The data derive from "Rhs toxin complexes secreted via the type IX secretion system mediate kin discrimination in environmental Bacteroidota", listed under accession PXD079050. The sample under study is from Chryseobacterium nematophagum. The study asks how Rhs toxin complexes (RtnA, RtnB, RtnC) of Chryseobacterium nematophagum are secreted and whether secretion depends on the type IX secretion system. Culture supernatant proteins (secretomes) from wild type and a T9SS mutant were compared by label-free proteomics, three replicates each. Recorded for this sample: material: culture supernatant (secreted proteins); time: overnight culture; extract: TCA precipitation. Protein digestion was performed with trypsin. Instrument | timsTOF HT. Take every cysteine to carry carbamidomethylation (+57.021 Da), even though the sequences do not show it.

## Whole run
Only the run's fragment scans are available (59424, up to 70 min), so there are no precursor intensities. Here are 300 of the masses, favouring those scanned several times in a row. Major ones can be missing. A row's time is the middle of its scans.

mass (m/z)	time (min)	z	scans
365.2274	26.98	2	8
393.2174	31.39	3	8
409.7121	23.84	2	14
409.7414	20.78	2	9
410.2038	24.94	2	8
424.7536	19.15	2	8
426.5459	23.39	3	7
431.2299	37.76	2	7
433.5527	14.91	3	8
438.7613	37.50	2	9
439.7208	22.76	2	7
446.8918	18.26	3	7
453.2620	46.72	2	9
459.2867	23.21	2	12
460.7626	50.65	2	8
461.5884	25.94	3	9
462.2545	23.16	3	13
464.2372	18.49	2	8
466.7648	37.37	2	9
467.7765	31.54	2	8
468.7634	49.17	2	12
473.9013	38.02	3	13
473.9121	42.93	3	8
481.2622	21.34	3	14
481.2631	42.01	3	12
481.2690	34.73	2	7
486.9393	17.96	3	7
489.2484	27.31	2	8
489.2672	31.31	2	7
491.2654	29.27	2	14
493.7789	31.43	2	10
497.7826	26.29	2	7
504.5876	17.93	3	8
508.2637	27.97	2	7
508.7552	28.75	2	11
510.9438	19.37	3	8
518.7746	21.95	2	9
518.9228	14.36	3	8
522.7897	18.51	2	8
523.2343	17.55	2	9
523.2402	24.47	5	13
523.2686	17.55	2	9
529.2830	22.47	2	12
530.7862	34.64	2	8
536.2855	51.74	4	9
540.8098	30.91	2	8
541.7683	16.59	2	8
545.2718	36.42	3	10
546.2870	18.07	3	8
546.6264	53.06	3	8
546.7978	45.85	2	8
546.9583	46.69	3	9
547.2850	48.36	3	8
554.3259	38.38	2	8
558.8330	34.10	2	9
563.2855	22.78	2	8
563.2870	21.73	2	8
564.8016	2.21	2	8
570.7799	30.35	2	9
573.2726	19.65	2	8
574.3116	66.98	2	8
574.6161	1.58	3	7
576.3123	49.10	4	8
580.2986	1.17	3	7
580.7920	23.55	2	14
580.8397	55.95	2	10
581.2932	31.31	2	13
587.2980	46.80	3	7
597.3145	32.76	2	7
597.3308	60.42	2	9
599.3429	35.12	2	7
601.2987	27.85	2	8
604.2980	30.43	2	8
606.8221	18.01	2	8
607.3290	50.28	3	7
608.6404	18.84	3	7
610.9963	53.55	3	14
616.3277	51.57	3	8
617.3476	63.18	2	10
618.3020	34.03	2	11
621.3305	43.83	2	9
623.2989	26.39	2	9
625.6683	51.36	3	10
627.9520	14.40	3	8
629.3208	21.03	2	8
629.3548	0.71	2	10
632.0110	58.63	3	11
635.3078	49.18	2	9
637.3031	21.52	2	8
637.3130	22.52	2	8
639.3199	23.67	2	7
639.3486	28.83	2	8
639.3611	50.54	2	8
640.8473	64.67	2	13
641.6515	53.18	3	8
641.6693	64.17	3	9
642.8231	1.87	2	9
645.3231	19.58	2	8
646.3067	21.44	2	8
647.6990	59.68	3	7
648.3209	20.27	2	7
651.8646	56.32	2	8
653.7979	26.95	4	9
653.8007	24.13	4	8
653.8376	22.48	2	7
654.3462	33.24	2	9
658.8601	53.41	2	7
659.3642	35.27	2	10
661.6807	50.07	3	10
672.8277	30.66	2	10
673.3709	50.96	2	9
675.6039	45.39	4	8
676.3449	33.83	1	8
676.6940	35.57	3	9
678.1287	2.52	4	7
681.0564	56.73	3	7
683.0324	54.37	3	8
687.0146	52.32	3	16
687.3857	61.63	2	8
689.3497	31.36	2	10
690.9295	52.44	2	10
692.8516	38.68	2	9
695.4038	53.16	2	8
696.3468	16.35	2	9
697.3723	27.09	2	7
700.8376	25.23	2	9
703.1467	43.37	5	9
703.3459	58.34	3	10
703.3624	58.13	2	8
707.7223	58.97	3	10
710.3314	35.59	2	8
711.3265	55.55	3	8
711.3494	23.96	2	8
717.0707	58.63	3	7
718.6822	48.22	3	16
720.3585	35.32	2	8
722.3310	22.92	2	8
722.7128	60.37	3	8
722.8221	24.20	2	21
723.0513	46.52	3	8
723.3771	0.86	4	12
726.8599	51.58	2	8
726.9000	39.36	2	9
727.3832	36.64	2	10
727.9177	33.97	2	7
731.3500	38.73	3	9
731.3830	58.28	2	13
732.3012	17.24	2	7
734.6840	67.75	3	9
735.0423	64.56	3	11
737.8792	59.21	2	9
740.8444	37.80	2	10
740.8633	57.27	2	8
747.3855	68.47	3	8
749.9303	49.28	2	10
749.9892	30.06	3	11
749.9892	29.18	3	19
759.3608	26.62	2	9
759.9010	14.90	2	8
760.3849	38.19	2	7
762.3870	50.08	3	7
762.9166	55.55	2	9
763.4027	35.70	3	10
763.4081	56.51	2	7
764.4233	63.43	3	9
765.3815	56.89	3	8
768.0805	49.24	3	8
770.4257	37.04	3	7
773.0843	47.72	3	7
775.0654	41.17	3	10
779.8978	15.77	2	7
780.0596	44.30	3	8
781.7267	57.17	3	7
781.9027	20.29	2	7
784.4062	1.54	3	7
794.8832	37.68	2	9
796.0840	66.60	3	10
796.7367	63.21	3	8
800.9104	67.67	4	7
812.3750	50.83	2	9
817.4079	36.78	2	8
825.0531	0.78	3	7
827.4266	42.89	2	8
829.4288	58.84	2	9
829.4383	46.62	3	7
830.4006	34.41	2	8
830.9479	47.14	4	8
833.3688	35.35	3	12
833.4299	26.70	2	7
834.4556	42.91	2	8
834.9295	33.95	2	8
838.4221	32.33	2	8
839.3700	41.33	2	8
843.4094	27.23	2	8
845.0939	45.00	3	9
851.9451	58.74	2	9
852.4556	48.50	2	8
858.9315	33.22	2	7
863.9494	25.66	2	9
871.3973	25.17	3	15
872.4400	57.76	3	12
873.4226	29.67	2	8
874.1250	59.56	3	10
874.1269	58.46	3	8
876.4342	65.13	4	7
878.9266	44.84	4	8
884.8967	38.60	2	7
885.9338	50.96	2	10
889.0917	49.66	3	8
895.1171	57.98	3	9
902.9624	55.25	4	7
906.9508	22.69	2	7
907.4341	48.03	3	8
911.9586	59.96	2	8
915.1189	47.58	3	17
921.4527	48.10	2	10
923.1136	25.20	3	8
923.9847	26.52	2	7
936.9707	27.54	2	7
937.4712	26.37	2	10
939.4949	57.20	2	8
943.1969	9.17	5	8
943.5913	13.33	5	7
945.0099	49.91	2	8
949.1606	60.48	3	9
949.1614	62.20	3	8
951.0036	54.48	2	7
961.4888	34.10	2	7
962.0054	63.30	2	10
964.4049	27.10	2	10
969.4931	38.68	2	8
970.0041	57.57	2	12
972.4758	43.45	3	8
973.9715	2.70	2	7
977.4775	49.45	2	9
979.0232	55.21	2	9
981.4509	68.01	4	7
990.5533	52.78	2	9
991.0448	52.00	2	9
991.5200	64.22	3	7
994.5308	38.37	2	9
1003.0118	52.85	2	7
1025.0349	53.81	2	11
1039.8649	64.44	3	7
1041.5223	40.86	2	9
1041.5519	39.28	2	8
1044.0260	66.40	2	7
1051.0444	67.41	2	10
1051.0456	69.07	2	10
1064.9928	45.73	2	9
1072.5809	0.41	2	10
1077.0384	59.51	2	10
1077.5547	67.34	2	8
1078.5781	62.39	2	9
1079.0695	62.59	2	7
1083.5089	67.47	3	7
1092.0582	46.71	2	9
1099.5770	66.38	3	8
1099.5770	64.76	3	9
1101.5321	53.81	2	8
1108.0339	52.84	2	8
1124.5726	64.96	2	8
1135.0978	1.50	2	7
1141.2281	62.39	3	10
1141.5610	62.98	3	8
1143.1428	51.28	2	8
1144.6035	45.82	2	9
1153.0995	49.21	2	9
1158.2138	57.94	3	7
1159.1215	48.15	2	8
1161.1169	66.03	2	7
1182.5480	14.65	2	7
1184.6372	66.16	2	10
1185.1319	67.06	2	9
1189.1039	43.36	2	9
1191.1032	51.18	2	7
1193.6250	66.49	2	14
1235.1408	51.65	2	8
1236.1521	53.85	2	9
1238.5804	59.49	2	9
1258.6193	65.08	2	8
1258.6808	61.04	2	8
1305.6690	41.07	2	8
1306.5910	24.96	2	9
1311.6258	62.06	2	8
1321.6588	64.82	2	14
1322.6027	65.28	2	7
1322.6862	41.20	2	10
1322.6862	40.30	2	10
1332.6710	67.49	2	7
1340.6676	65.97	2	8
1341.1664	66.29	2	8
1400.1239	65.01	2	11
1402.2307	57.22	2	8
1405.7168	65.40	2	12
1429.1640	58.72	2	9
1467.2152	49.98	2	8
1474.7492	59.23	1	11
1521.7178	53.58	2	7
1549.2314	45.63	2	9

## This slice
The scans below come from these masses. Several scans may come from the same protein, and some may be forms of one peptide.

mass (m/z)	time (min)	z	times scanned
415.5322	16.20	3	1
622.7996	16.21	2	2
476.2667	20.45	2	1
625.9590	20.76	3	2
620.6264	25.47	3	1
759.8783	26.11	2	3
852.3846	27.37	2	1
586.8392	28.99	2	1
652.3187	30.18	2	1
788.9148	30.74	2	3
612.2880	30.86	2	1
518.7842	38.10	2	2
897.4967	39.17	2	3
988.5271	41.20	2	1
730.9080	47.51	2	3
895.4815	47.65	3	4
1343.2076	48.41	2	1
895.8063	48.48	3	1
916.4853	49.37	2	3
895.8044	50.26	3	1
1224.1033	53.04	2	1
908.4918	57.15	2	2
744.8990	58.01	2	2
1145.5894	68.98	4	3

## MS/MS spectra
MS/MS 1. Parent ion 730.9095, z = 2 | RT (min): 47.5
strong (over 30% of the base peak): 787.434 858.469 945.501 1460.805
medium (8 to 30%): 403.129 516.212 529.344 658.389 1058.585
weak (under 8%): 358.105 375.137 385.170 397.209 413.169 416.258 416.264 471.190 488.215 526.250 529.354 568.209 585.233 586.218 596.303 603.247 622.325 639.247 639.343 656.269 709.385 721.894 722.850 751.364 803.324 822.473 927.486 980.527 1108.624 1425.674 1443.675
Leading candidate: [Gln->pyro-Glu]-QGIAKDIILEYSK [90%]
Assigned peaks: y3+ at 397.209; y4+ at 526.250; b6+ at 596.303; b7+ at 709.385; p-H2O++ at 721.894; b8+ at 822.473; y8+ at 980.527; y9+ at 1108.624; p+ at 1460.805

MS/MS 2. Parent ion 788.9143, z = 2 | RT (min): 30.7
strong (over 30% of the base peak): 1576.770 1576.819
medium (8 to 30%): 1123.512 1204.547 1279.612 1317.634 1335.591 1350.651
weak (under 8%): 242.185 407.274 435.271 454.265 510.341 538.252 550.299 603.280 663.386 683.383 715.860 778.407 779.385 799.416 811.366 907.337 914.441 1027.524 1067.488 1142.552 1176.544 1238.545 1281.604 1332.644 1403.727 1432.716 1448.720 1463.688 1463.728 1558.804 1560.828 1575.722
Leading candidate: IIAHDIDCEHLLK [99%]
Assigned peaks: y2-H2O+ at 242.185; a4+ at 407.274; b4+ at 435.271; y4+ at 510.341; b5+ at 550.299; b6+ at 663.386; b12++ at 715.860; b7+ at 778.407; y6+ at 799.416; y7+ at 914.441; y8+ at 1027.524; b9+ at 1067.488; y9+ at 1142.552; a10+ at 1176.544; b10+ at 1204.547; y10+ at 1279.612; b11+ at 1317.634; y11-H2O+ at 1332.644; y11+ at 1350.651; y12+ at 1463.728; p+ at 1576.819

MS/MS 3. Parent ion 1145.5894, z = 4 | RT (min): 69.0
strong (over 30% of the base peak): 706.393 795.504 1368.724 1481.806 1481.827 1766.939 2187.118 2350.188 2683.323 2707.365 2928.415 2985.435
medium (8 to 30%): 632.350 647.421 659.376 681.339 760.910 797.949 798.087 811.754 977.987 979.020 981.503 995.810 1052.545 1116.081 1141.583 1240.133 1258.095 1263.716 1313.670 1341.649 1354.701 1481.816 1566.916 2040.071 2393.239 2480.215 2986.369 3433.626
Leading candidate: IFLIHVAPSDIGFAIGDMGFQYFPEVEENEIKEELVQLNK [60%]
Assigned peaks: b12++ at 632.350; b15++ at 797.949; y25+++ at 995.810; b12+ at 1263.716; y22++ at 1341.649; b14+ at 1481.816; b17+ at 1766.939; y17+ at 2040.071; y18+ at 2187.118; y19+ at 2350.188; b22+ at 2393.239; y24+ at 2928.415; y25+ at 2985.435

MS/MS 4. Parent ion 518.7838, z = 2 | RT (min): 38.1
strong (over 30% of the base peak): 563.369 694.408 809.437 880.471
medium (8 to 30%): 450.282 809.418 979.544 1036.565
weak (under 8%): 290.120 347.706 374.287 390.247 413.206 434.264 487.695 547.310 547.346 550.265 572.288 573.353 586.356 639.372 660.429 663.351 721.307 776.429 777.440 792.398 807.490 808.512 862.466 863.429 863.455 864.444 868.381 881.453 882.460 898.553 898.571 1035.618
Leading candidate: GVADMLFKR [99%]
Assigned peaks: y5++ at 347.706; y3+ at 450.282; y4+ at 563.369; y5+ at 694.408; y6-NH3+ at 792.398; y6+ at 809.437; y7-NH3+ at 863.455; y7+ at 880.471; y8+ at 979.544; p+ at 1036.565

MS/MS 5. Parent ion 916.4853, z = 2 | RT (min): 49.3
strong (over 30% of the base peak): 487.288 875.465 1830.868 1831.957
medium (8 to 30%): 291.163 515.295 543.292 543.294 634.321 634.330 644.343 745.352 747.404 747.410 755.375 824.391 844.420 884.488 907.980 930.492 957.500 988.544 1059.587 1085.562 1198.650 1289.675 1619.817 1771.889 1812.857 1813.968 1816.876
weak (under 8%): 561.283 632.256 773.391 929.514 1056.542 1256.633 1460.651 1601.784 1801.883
Leading candidate: VISGWTEALQLM[Oxidation]PVGSK [99%]
Assigned peaks: y3+ at 291.163; y5+ at 487.288; a5+ at 515.295; b5+ at 543.292; y6+ at 634.321; b6+ at 644.343; y7+ at 747.404; b7-H2O+ at 755.375; b7+ at 773.391; b8+ at 844.420; y8+ at 875.465; p-CH4SO++ at 884.488; p-NH3++ at 907.980; a9+ at 929.514; b9+ at 957.500; y9+ at 988.544; y10+ at 1059.587; b10+ at 1085.562; b11+ at 1198.650; y12+ at 1289.675; y15-H2O+ at 1601.784; y15+ at 1619.817; p+ at 1831.957

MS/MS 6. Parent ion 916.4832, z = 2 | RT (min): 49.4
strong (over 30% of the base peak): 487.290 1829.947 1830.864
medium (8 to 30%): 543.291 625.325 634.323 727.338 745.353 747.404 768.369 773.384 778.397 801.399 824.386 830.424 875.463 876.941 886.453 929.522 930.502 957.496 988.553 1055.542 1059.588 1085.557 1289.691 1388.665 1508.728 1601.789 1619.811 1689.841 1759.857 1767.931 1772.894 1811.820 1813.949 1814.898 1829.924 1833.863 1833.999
The same precursor as scan 5 and at about the same time. Recurring here: that scan's y5+, y6+, y7+, y8+, y9+, y10+, y12+ and y15+.
Leading candidate: VISGWTEALQLM[Oxidation]PVGSK [99%]
Assigned peaks: y5+ at 487.290; b5+ at 543.291; y6+ at 634.323; y7+ at 747.404; b7+ at 773.384; y15-H2O++ at 801.399; y8+ at 875.463; b9+ at 957.496; y9+ at 988.553; y10+ at 1059.588; b10+ at 1085.557; y12+ at 1289.691; y15-H2O+ at 1601.789; y15+ at 1619.811

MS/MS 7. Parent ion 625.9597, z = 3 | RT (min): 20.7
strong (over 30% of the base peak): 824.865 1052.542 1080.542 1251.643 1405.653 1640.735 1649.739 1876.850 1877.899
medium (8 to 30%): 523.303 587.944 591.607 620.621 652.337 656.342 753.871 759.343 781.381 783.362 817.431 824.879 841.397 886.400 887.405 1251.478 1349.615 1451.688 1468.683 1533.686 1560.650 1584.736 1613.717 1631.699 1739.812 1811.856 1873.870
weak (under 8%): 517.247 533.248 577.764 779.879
Leading candidate: NLNEGKEYM[Oxidation]EEYGKR [90%]
Assigned peaks: y4+ at 523.303; y14+++ at 587.944; y5+ at 652.337; b6+ at 656.342; y12-NH3++ at 759.343; y6+ at 781.381; y13++ at 824.865; y11+ at 1405.653; y13-CH4SO+ at 1584.736; y13-NH3+ at 1631.699

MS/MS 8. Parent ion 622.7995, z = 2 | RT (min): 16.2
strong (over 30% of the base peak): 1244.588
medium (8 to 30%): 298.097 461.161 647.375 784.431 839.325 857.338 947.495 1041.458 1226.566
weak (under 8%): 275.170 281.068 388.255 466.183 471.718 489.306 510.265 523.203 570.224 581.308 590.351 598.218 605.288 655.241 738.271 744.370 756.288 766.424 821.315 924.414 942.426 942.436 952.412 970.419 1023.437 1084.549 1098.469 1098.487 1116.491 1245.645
Leading candidate: CHYHGTTIAGK [99%]
Assigned peaks: y3+ at 275.170; b2+ at 298.097; y4+ at 388.255; b3+ at 461.161; y5+ at 489.306; a4+ at 570.224; y6+ at 590.351; b4+ at 598.218; y7+ at 647.375; b5+ at 655.241; b6-H2O+ at 738.271; b6+ at 756.288; y8-H2O+ at 766.424; y8+ at 784.431; b7-H2O+ at 839.325; b7+ at 857.338; a8+ at 942.426; y9+ at 947.495; b8-H2O+ at 952.412; b8+ at 970.419; b9-H2O+ at 1023.437; b9+ at 1041.458; y10+ at 1084.549; b10+ at 1098.487; p+ at 1244.588

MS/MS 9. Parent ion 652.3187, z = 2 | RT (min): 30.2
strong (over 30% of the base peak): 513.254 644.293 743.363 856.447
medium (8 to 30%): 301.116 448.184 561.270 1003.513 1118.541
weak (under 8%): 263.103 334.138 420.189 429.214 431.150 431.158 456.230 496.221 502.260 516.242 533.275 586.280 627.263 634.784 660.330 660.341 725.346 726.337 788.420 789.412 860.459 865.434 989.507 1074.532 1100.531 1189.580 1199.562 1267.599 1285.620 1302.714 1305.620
Leading candidate: NADFIVMGSHGR [99%]
Assigned peaks: internal-DF at 263.103; b3+ at 301.116; internal-ADF at 334.138; a4+ at 420.189; b4-NH3+ at 431.158; b4+ at 448.184; y4+ at 456.230; y5-NH3+ at 496.221; y9++ at 502.260; y5+ at 513.254; a5+ at 533.275; b5+ at 561.270; y11-H2O++ at 586.280; y6-NH3+ at 627.263; y6+ at 644.293; b6+ at 660.330; y7-H2O+ at 725.346; y7-NH3+ at 726.337; y7+ at 743.363; y8+ at 856.447; y9+ at 1003.513; y10-H2O+ at 1100.531; y10+ at 1118.541; y11+ at 1189.580

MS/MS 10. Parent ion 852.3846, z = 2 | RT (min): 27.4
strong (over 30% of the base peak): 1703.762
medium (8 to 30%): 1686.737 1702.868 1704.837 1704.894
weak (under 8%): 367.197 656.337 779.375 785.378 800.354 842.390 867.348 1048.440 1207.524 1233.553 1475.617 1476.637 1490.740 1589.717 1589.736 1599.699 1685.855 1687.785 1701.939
Leading candidate: NLNEGKEYMEEYGK [90%]
Assigned peaks: y3+ at 367.197; b6+ at 656.337; b7+ at 785.378; y8+ at 1048.440; y10+ at 1233.553; y12+ at 1476.637; y13+ at 1589.717; p+ at 1703.762

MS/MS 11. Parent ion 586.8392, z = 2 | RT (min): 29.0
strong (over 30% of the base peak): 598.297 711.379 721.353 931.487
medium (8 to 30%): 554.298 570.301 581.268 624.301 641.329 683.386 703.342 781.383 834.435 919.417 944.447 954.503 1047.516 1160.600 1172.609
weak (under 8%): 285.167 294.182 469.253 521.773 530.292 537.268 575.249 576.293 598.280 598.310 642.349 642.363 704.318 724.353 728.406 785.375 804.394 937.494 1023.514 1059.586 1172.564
Leading candidate: LKPIPSFNEK [99%]
Assigned peaks: y9++ at 530.292; y4+ at 537.268; internal-PSFNE at 575.249; y5+ at 624.301; y6-H2O+ at 703.342; y6-NH3+ at 704.318; y6+ at 721.353; y7+ at 834.435; y8+ at 931.487; y9+ at 1059.586
Likely co-fragmented peptide: QRPSEIKDYSPYFK (3+, m/z 586.63): b2+ at 285.167; y2+ at 294.182; b4+ at 469.253; y4+ at 554.298; b5+ at 598.297; y5+ at 641.329; b6+ at 711.379; y6+ at 804.394; y7+ at 919.417; b8+ at 954.503; y8+ at 1047.516; y9+ at 1160.600

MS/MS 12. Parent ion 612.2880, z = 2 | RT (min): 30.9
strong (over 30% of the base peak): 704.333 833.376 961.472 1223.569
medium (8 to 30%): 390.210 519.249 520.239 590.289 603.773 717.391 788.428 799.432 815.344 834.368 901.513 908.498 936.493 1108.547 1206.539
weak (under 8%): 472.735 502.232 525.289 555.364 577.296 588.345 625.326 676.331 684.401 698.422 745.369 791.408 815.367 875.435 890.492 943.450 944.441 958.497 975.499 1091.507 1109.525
Leading candidate: unidentified

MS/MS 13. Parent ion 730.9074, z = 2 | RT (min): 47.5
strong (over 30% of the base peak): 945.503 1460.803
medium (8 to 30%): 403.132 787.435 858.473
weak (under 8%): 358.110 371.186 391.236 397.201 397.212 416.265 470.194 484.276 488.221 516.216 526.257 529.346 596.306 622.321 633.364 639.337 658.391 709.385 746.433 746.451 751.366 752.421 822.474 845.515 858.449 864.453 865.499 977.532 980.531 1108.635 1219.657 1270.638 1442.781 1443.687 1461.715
Same precursor as scan 1 and at about the same time. Recurring here: that scan's b6+, b7+, b8+, y3+, y4+, y8+ and y9+.
Leading candidate: [Gln->pyro-Glu]-QGIAKDIILEYSK [90%]
Assigned peaks: y3+ at 397.212; y4+ at 526.257; b6+ at 596.306; y5+ at 639.337; b7+ at 709.385; y6+ at 752.421; b8+ at 822.474; y7+ at 865.499; y8+ at 980.531; y9+ at 1108.635; p+ at 1460.803

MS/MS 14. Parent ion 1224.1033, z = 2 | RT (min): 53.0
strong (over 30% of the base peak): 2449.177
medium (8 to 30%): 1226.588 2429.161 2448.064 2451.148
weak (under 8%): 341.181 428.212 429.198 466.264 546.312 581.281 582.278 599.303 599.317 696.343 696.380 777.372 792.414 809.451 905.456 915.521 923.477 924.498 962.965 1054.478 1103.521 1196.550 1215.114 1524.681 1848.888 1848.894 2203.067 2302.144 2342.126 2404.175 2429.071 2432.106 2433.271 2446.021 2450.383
Leading candidate: QILEDPLNPIMENYSEEGISR [90%]
Assigned peaks: b4-H2O+ at 466.264; b5-NH3+ at 582.278; b5+ at 599.303; b6+ at 696.343; y7+ at 777.372; b7-NH3+ at 792.414; b7+ at 809.451; b8-H2O+ at 905.456; b8+ at 923.477; y9+ at 1054.478; y19++ at 1103.521; y13+ at 1524.681; y16+ at 1848.888

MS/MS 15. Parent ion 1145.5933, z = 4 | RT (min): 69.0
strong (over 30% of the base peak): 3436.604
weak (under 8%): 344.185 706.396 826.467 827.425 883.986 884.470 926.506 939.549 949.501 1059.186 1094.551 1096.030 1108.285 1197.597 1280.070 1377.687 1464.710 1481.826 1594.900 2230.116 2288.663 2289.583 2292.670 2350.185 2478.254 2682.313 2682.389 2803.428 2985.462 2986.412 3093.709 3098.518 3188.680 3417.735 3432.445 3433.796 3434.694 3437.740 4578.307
Leading candidate: IFLIHVAPSDIGFAIGDMGFQYFPEVEENEIKEELVQLNK [60%]
Assigned peaks: b16++ at 826.467; b17++ at 883.986; b18++ at 949.501; y24++ at 1464.710; b14+ at 1481.826; b15+ at 1594.900; b21+ at 2230.116; y19+ at 2350.185; y20+ at 2478.254; y22+ at 2682.313; y25+ at 2985.462; y26+ at 3098.518

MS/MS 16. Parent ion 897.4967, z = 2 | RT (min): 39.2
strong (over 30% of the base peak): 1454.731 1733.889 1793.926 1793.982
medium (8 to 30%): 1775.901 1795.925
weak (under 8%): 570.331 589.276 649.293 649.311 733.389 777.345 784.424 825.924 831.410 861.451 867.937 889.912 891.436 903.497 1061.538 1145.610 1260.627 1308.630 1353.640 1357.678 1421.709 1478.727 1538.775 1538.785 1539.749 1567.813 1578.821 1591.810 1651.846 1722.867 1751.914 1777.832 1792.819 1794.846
Leading candidate: LIIPPHLAYGEQEVSK [90%]
Assigned peaks: y11+ at 1260.627; y12+ at 1357.678; y13+ at 1454.731; y14+ at 1567.813; p+ at 1793.982

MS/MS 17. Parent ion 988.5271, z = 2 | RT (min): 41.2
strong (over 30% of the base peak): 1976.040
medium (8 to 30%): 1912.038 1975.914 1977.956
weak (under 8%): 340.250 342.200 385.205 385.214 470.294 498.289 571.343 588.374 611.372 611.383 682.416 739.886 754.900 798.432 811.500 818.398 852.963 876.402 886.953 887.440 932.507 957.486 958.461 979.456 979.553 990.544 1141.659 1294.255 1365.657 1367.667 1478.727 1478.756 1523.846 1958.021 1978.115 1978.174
Leading candidate: VGDLIISLM[Oxidation]DSNNKDVVK [90%]
Assigned peaks: b4+ at 385.205; a5+ at 470.294; b5+ at 498.289; y5-NH3+ at 571.343; y5+ at 588.374; b6+ at 611.372; y13++ at 739.886; y7-H2O+ at 798.432; b8+ at 811.500; y15++ at 852.963; y12+ at 1365.657; y13+ at 1478.756; p+ at 1976.040

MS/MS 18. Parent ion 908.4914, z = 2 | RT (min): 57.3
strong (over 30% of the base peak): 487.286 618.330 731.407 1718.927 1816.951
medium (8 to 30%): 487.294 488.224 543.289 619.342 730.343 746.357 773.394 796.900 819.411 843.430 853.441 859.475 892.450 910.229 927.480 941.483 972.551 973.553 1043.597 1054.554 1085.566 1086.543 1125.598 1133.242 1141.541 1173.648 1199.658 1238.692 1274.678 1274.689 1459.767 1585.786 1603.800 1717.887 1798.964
Against scan 6, this peptide measures about 15.98 Da lighter. Shared peaks include scan 6's b5+, b7+, b10+ and y5+. Moved by the same mass: scan 6's y6+ to 618.330, y7+ to 731.407, y8+ to 859.475, y9+ to 972.551, y10+ to 1043.597.
Leading candidate: VISGWTEALQLMPVGSK [99%]
Assigned peaks: y5+ at 487.286; b5+ at 543.289; y6+ at 618.330; y7+ at 731.407; b7+ at 773.394; y8+ at 859.475; y9+ at 972.551; y9+ 13C at 973.553; y10+ at 1043.597; b10+ at 1085.566; y13+ at 1459.767; y15-H2O+ at 1585.786; y15+ at 1603.800

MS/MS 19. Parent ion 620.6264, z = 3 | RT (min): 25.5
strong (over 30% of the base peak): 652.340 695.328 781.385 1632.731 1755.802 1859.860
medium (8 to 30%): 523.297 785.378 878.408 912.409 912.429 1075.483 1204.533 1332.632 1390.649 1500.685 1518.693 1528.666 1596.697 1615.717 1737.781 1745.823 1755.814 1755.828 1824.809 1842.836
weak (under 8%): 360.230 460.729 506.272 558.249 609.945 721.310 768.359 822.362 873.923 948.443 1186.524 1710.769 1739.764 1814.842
Compared with scan 7, this peptide measures about 16.00 Da lighter. Shared peaks include that scan's y4+, y5+ and y6+.
Leading candidate: NLNEGKEYMEEYGKR [99%]
Assigned peaks: y3+ at 360.230; y4-NH3+ at 506.272; y4+ at 523.297; y5+ at 652.340; y11++ at 695.328; b7-NH3+ at 768.359; y6+ at 781.385; b7+ at 785.378; y7+ at 912.429; b8+ at 948.443; y8+ at 1075.483; y9-H2O+ at 1186.524; y9+ at 1204.533; y10+ at 1332.632; y12-H2O+ at 1500.685; y12+ at 1518.693; y13-NH3+ at 1615.717; y13+ at 1632.731; y14+ at 1745.823; p+ at 1859.860

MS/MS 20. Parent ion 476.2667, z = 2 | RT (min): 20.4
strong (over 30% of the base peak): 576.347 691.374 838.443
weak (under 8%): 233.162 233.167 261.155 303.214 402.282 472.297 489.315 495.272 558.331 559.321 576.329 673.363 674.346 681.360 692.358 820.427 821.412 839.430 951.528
Leading candidate: IFDSSVKR [99%]
Assigned peaks: a2+ at 233.167; y2+ at 303.214; y3+ at 402.282; y4+ at 489.315; y5-H2O+ at 558.331; y5-NH3+ at 559.321; y5+ at 576.347; y6-H2O+ at 673.363; y6-NH3+ at 674.346; y6+ at 691.374; y7-H2O+ at 820.427; y7-NH3+ at 821.412; y7+ at 838.443; p+ at 951.528

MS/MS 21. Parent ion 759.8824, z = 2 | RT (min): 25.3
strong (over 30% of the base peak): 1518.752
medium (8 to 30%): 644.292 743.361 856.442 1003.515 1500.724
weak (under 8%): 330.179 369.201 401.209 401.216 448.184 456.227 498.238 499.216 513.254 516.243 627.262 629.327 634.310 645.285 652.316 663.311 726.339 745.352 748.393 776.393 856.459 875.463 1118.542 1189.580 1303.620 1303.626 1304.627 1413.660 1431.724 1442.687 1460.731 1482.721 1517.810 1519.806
Relative to scan 9, the neutral mass is about 215.13 Da heavier. Shared peaks include that scan's y4+, y5+, y6+, y7+, y8+, y9+, y10+ and y11+. Moved by the same mass: that scan's b3+ to 516.243 (b5+ here), b4+ to 663.311 (b6+ here), b5+ to 776.393 (b7+ here), b6+ to 875.463 (b8+ here).
Leading candidate: SKNADFIVMGSHGR [99%]
Assigned peaks: b3+ at 330.179; y3+ at 369.201; b4+ at 401.216; internal-NADF at 448.184; y4+ at 456.227; b5-H2O+ at 498.238; b5-NH3+ at 499.216; y5+ at 513.254; b5+ at 516.243; y6-NH3+ at 627.262; y6+ at 644.292; y12++ at 652.316; b6+ at 663.311; y7-NH3+ at 726.339; y7+ at 743.361; b7+ at 776.393; y8+ at 856.442; b8+ at 875.463; y9+ at 1003.515; y10+ at 1118.542; y11+ at 1189.580; y12+ at 1303.620; y12+ 13C at 1304.627; y13+ at 1431.724; p+ at 1518.752

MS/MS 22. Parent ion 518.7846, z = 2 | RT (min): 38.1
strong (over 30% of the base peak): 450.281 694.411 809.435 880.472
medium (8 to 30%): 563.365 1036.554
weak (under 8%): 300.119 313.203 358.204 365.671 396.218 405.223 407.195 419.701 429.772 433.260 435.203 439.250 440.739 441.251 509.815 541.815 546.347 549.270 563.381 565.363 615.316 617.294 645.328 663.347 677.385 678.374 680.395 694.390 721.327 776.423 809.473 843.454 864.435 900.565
The same precursor as scan 4 and at about the same time. The peaks in common include scan 4's y3+, y4+, y5+, y6+ and y7+.
Leading candidate: GVADMLFKR [99%]
Assigned peaks: y6-H2O++ at 396.218; y6++ at 405.223; y3-NH3+ at 433.260; y7++ at 440.739; y3+ at 450.281; y4-NH3+ at 546.347; y4+ at 563.365; y5-NH3+ at 677.385; y5+ at 694.411; y6+ at 809.435; y7+ at 880.472

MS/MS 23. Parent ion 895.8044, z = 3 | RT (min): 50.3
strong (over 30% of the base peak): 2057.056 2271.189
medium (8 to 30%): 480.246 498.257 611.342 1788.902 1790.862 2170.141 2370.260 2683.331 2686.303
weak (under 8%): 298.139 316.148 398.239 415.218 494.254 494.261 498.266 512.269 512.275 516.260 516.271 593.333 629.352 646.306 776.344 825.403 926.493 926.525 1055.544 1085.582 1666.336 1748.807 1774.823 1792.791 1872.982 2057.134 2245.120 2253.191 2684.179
Leading candidate: ESVVTLPSGLQ[Deamidated]YEIITEGNGAKPGPK [70%]; or ESVVTLPSGLQYEIITEGN[Deamidated]GAKPGPK [10%]
The peaks do not settle the modification site.
Assigned peaks (best match): b3-H2O+ at 298.139; b3+ at 316.148; y4+ at 398.239; b4+ at 415.218; b5-H2O+ at 498.257; b5+ at 516.271; b6-H2O+ at 611.342; b6+ at 629.352; y11+ at 1055.544; y21++ at 1085.582; y18+ at 1872.982; y20+ at 2057.056; y21+ at 2170.141; y22-H2O+ at 2253.191; y22+ at 2271.189; y23+ at 2370.260

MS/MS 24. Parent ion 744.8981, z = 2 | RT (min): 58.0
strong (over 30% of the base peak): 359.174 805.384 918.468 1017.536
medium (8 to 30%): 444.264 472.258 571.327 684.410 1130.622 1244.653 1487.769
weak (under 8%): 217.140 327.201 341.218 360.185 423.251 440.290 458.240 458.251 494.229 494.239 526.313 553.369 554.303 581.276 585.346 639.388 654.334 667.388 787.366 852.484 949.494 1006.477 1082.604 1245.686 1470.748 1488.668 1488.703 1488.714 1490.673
Leading candidate: MINIVLPVDFGDR [99%]
Assigned peaks: a2+ at 217.140; internal-NIV at 327.201; internal-INI at 341.218; b3+ at 359.174; internal-INIV at 440.290; a4+ at 444.264; b4+ at 472.258; y4+ at 494.239; b5-NH3+ at 554.303; b5+ at 571.327; b6-NH3+ at 667.388; b6+ at 684.410; y7-H2O+ at 787.366; y7+ at 805.384; y8+ at 918.468; y9+ at 1017.536; y10+ at 1130.622; y11+ at 1244.653

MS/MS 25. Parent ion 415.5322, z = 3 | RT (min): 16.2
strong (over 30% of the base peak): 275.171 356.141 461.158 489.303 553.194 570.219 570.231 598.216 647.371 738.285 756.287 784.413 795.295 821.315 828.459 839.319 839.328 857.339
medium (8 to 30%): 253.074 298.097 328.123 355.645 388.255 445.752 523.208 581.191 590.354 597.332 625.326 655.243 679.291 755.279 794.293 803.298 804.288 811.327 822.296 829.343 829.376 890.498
Same neutral mass as scan 8, at another charge and at about the same time. Recurring here: that scan's b5+, b6+, b7+, y3+, y4+, y5+, y6+ and y7+.
Leading candidate: CHYHGTTIAGK [99%]
Assigned peaks: y3+ at 275.171; b2+ at 298.097; b5++ at 328.123; y4+ at 388.255; b3+ at 461.158; y5+ at 489.303; a4+ at 570.219; y6+ at 590.354; b4+ at 598.216; y7+ at 647.371; b5+ at 655.243; b6-H2O+ at 738.285; b6+ at 756.287; a7+ at 829.343; b7-H2O+ at 839.328; b7+ at 857.339

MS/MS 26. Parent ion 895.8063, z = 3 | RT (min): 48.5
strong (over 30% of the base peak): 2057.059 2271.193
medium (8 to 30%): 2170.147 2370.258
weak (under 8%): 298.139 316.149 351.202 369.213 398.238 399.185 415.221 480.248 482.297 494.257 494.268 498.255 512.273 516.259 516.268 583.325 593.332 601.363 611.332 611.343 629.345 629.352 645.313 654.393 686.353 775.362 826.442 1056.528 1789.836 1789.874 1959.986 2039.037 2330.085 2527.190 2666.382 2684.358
Leading candidate: ESVVTLPSGLQYEIITEGN[Deamidated]GAKPGPK [85%]
Assigned peaks: b3-H2O+ at 298.139; b3+ at 316.149; y4+ at 398.238; b4+ at 415.221; b5-H2O+ at 498.255; b5+ at 516.268; b6-H2O+ at 611.343; b6+ at 629.352; y7+ at 654.393; y9+ at 826.442; y11+ at 1056.528; y19+ at 1959.986; y20-H2O+ at 2039.037; y20+ at 2057.059; y21+ at 2170.147; y22+ at 2271.193; y23+ at 2370.258

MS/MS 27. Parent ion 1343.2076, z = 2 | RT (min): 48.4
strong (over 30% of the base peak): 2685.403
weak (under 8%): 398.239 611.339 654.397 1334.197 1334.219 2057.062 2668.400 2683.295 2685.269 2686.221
Leading candidate: ESVVTLPSGLQYEIITEGN[Deamidated]GAKPGPK [40%]; or ESVVTLPSGLQ[Deamidated]YEIITEGNGAKPGPK [10%]
The peaks do not settle the modification site.
Assigned peaks (best match): y4+ at 398.239; b6-H2O+ at 611.339; y7+ at 654.397; p-H2O++ at 1334.197; y20+ at 2057.062; p+ at 2685.403

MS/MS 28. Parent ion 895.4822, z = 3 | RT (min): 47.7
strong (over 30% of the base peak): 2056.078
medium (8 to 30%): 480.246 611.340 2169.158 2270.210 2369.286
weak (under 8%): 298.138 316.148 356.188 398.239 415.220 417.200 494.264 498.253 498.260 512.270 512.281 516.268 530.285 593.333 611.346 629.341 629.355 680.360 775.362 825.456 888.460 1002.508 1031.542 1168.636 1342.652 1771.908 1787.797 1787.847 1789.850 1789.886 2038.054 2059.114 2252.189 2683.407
Relative to scan 26, the neutral mass is about 0.97 Da lighter. Shared peaks include that scan's b3+, b4+, b5+, b6+ and y4+. Moved by the same mass: scan 26's y9+ to 825.456, y20+ to 2056.078, y21+ to 2169.158, y22+ to 2270.210, y23+ to 2369.286.
Leading candidate: ESVVTLPSGLQYEIITEGNGAKPGPK [90%]
Assigned peaks: b3-H2O+ at 298.138; b3+ at 316.148; y4+ at 398.239; b4+ at 415.220; b5-H2O+ at 498.253; b5+ at 516.268; b6-H2O+ at 611.340; b6+ at 629.355; y9+ at 825.456; y12+ at 1168.636; y20-H2O+ at 2038.054; y20+ at 2056.078; y21+ at 2169.158; y22-H2O+ at 2252.189; y22+ at 2270.210; y23+ at 2369.286

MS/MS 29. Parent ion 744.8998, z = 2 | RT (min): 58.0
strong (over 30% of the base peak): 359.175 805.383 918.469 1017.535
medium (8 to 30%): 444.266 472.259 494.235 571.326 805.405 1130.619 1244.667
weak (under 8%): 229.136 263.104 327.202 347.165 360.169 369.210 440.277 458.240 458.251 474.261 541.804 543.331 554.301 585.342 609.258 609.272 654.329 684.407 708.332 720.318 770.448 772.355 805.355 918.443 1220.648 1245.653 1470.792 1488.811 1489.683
Same precursor as scan 24 and at about the same time. Recurring here: scan 24's b5+, b6+, y4+, y7+, y8+, y9+, y10+ and y11+.
Leading candidate: MINIVLPVDFGDR [99%]
Assigned peaks: internal-DF at 263.104; internal-NIV at 327.202; y3+ at 347.165; b3+ at 359.175; a4+ at 444.266; b4+ at 472.259; y4+ at 494.235; a5+ at 543.331; b5-NH3+ at 554.301; b5+ at 571.326; y5+ at 609.258; b6+ at 684.407; y6+ at 708.332; y7+ at 805.383; y8+ at 918.469; y9+ at 1017.535; y10+ at 1130.619; y11+ at 1244.667

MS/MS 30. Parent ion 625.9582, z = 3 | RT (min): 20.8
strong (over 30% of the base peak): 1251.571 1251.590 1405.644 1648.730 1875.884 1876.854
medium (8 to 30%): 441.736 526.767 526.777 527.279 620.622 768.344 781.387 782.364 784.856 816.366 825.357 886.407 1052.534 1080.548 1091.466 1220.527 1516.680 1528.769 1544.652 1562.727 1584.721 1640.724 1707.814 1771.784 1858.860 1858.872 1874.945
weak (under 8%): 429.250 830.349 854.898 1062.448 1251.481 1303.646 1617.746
Relative to scan 19, this peptide measures about 16.00 Da heavier. Recurring here: scan 19's y6+. Moved by the same mass: scan 19's y9+ to 1220.527, y13+ to 1648.730.
Leading candidate: NLNEGKEYM[Oxidation]EEYGKR [90%]
Assigned peaks: y6+ at 781.387; y9+ at 1220.527; y11+ at 1405.644; y12-H2O+ at 1516.680; y13-CH4SO+ at 1584.721; y13+ at 1648.730

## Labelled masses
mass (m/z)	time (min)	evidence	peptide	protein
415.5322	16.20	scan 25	CHYHGTTIAGK	Peptidyl-prolyl cis-trans isomerase (A0A3M7TJ13)
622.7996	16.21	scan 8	CHYHGTTIAGK	Peptidyl-prolyl cis-trans isomerase (A0A3M7TJ13)
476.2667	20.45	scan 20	IFDSSVKR	Peptidyl-prolyl cis-trans isomerase (A0A3M7TJ13)
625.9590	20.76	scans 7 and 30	NLNEGKEYM[Oxidation]EEYGKR	Peptidyl-prolyl cis-trans isomerase (A0A3M7TJ13)
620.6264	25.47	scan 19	NLNEGKEYMEEYGKR	Peptidyl-prolyl cis-trans isomerase (A0A3M7TJ13)
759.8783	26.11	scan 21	SKNADFIVMGSHGR	Universal stress protein (A0A3M7L8Y3)
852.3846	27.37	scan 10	NLNEGKEYMEEYGK	Peptidyl-prolyl cis-trans isomerase (A0A3M7TJ13)
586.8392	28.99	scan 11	LKPIPSFNEK	Uncharacterized protein (A0A3M7L9Q6)
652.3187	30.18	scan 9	NADFIVMGSHGR	Universal stress protein (A0A3M7L8Y3)
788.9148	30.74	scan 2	IIAHDIDCEHLLK	Universal stress protein (A0A3M7L8Y3)
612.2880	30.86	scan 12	unknown	-
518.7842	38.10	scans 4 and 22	GVADMLFKR	Peptidyl-prolyl cis-trans isomerase (A0A3M7TJ13)
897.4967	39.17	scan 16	LIIPPHLAYGEQEVSK	Peptidyl-prolyl cis-trans isomerase (A0A3M7TJ13)
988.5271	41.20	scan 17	VGDLIISLM[Oxidation]DSNNKDVVK	Uncharacterized protein (A0A3M7L9Q6)
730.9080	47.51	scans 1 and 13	[Gln->pyro-Glu]-QGIAKDIILEYSK	Universal stress protein (A0A3M7L8Y3)
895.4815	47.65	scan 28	ESVVTLPSGLQYEIITEGNGAKPGPK	Peptidyl-prolyl cis-trans isomerase (A0A3M7TJ13)
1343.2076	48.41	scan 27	ESVVTLPSGLQYEIITEGN[Deamidated]GAKPGPK (only a guess)	Peptidyl-prolyl cis-trans isomerase (A0A3M7TJ13), if the peptide is right
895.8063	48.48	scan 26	ESVVTLPSGLQYEIITEGN[Deamidated]GAKPGPK	Peptidyl-prolyl cis-trans isomerase (A0A3M7TJ13)
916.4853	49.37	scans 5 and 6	VISGWTEALQLM[Oxidation]PVGSK	Peptidyl-prolyl cis-trans isomerase (A0A3M7TJ13)
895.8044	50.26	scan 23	ESVVTLPSGLQ[Deamidated]YEIITEGNGAKPGPK (uncertain)	Peptidyl-prolyl cis-trans isomerase (A0A3M7TJ13), if the peptide is right
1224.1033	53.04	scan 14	QILEDPLNPIMENYSEEGISR	Uncharacterized protein (A0A3M7L9Q6)
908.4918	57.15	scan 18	VISGWTEALQLMPVGSK	Peptidyl-prolyl cis-trans isomerase (A0A3M7TJ13)
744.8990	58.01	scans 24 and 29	MINIVLPVDFGDR	Universal stress protein (A0A3M7L8Y3)
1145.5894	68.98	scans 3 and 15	IFLIHVAPSDIGFAIGDMGFQYFPEVEENEIKEELVQLNK (uncertain)	Universal stress protein (A0A3M7L8Y3), if the peptide is right

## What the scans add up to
- Scans 1, 2, 9, 13, 21, 24 and 29: 5 peptides of Universal stress protein (D1631_06510, A0A3M7L8Y3). These scans cover residues 1-13 and 76-115 of its 145 residues. Scans 3 and 15 may belong here too.
- Scans 4, 5, 6, 7, 8, 10, 16, 18, 19, 20, 22, 25, 26, 28 and 30: 8 peptides of Peptidyl-prolyl cis-trans isomerase (D1631_15770, A0A3M7TJ13). These scans cover residues 2-10, 18-58, 63-81, 92-108 and 111-126 of its 144 residues. Scans 23 and 27 may belong here too.
- Scans 11, 14 and 17: 3 peptides of Uncharacterized protein (D1632_17985, A0A3M7L9Q6). These scans cover residues 89-98 and 102-140 of its 181 residues.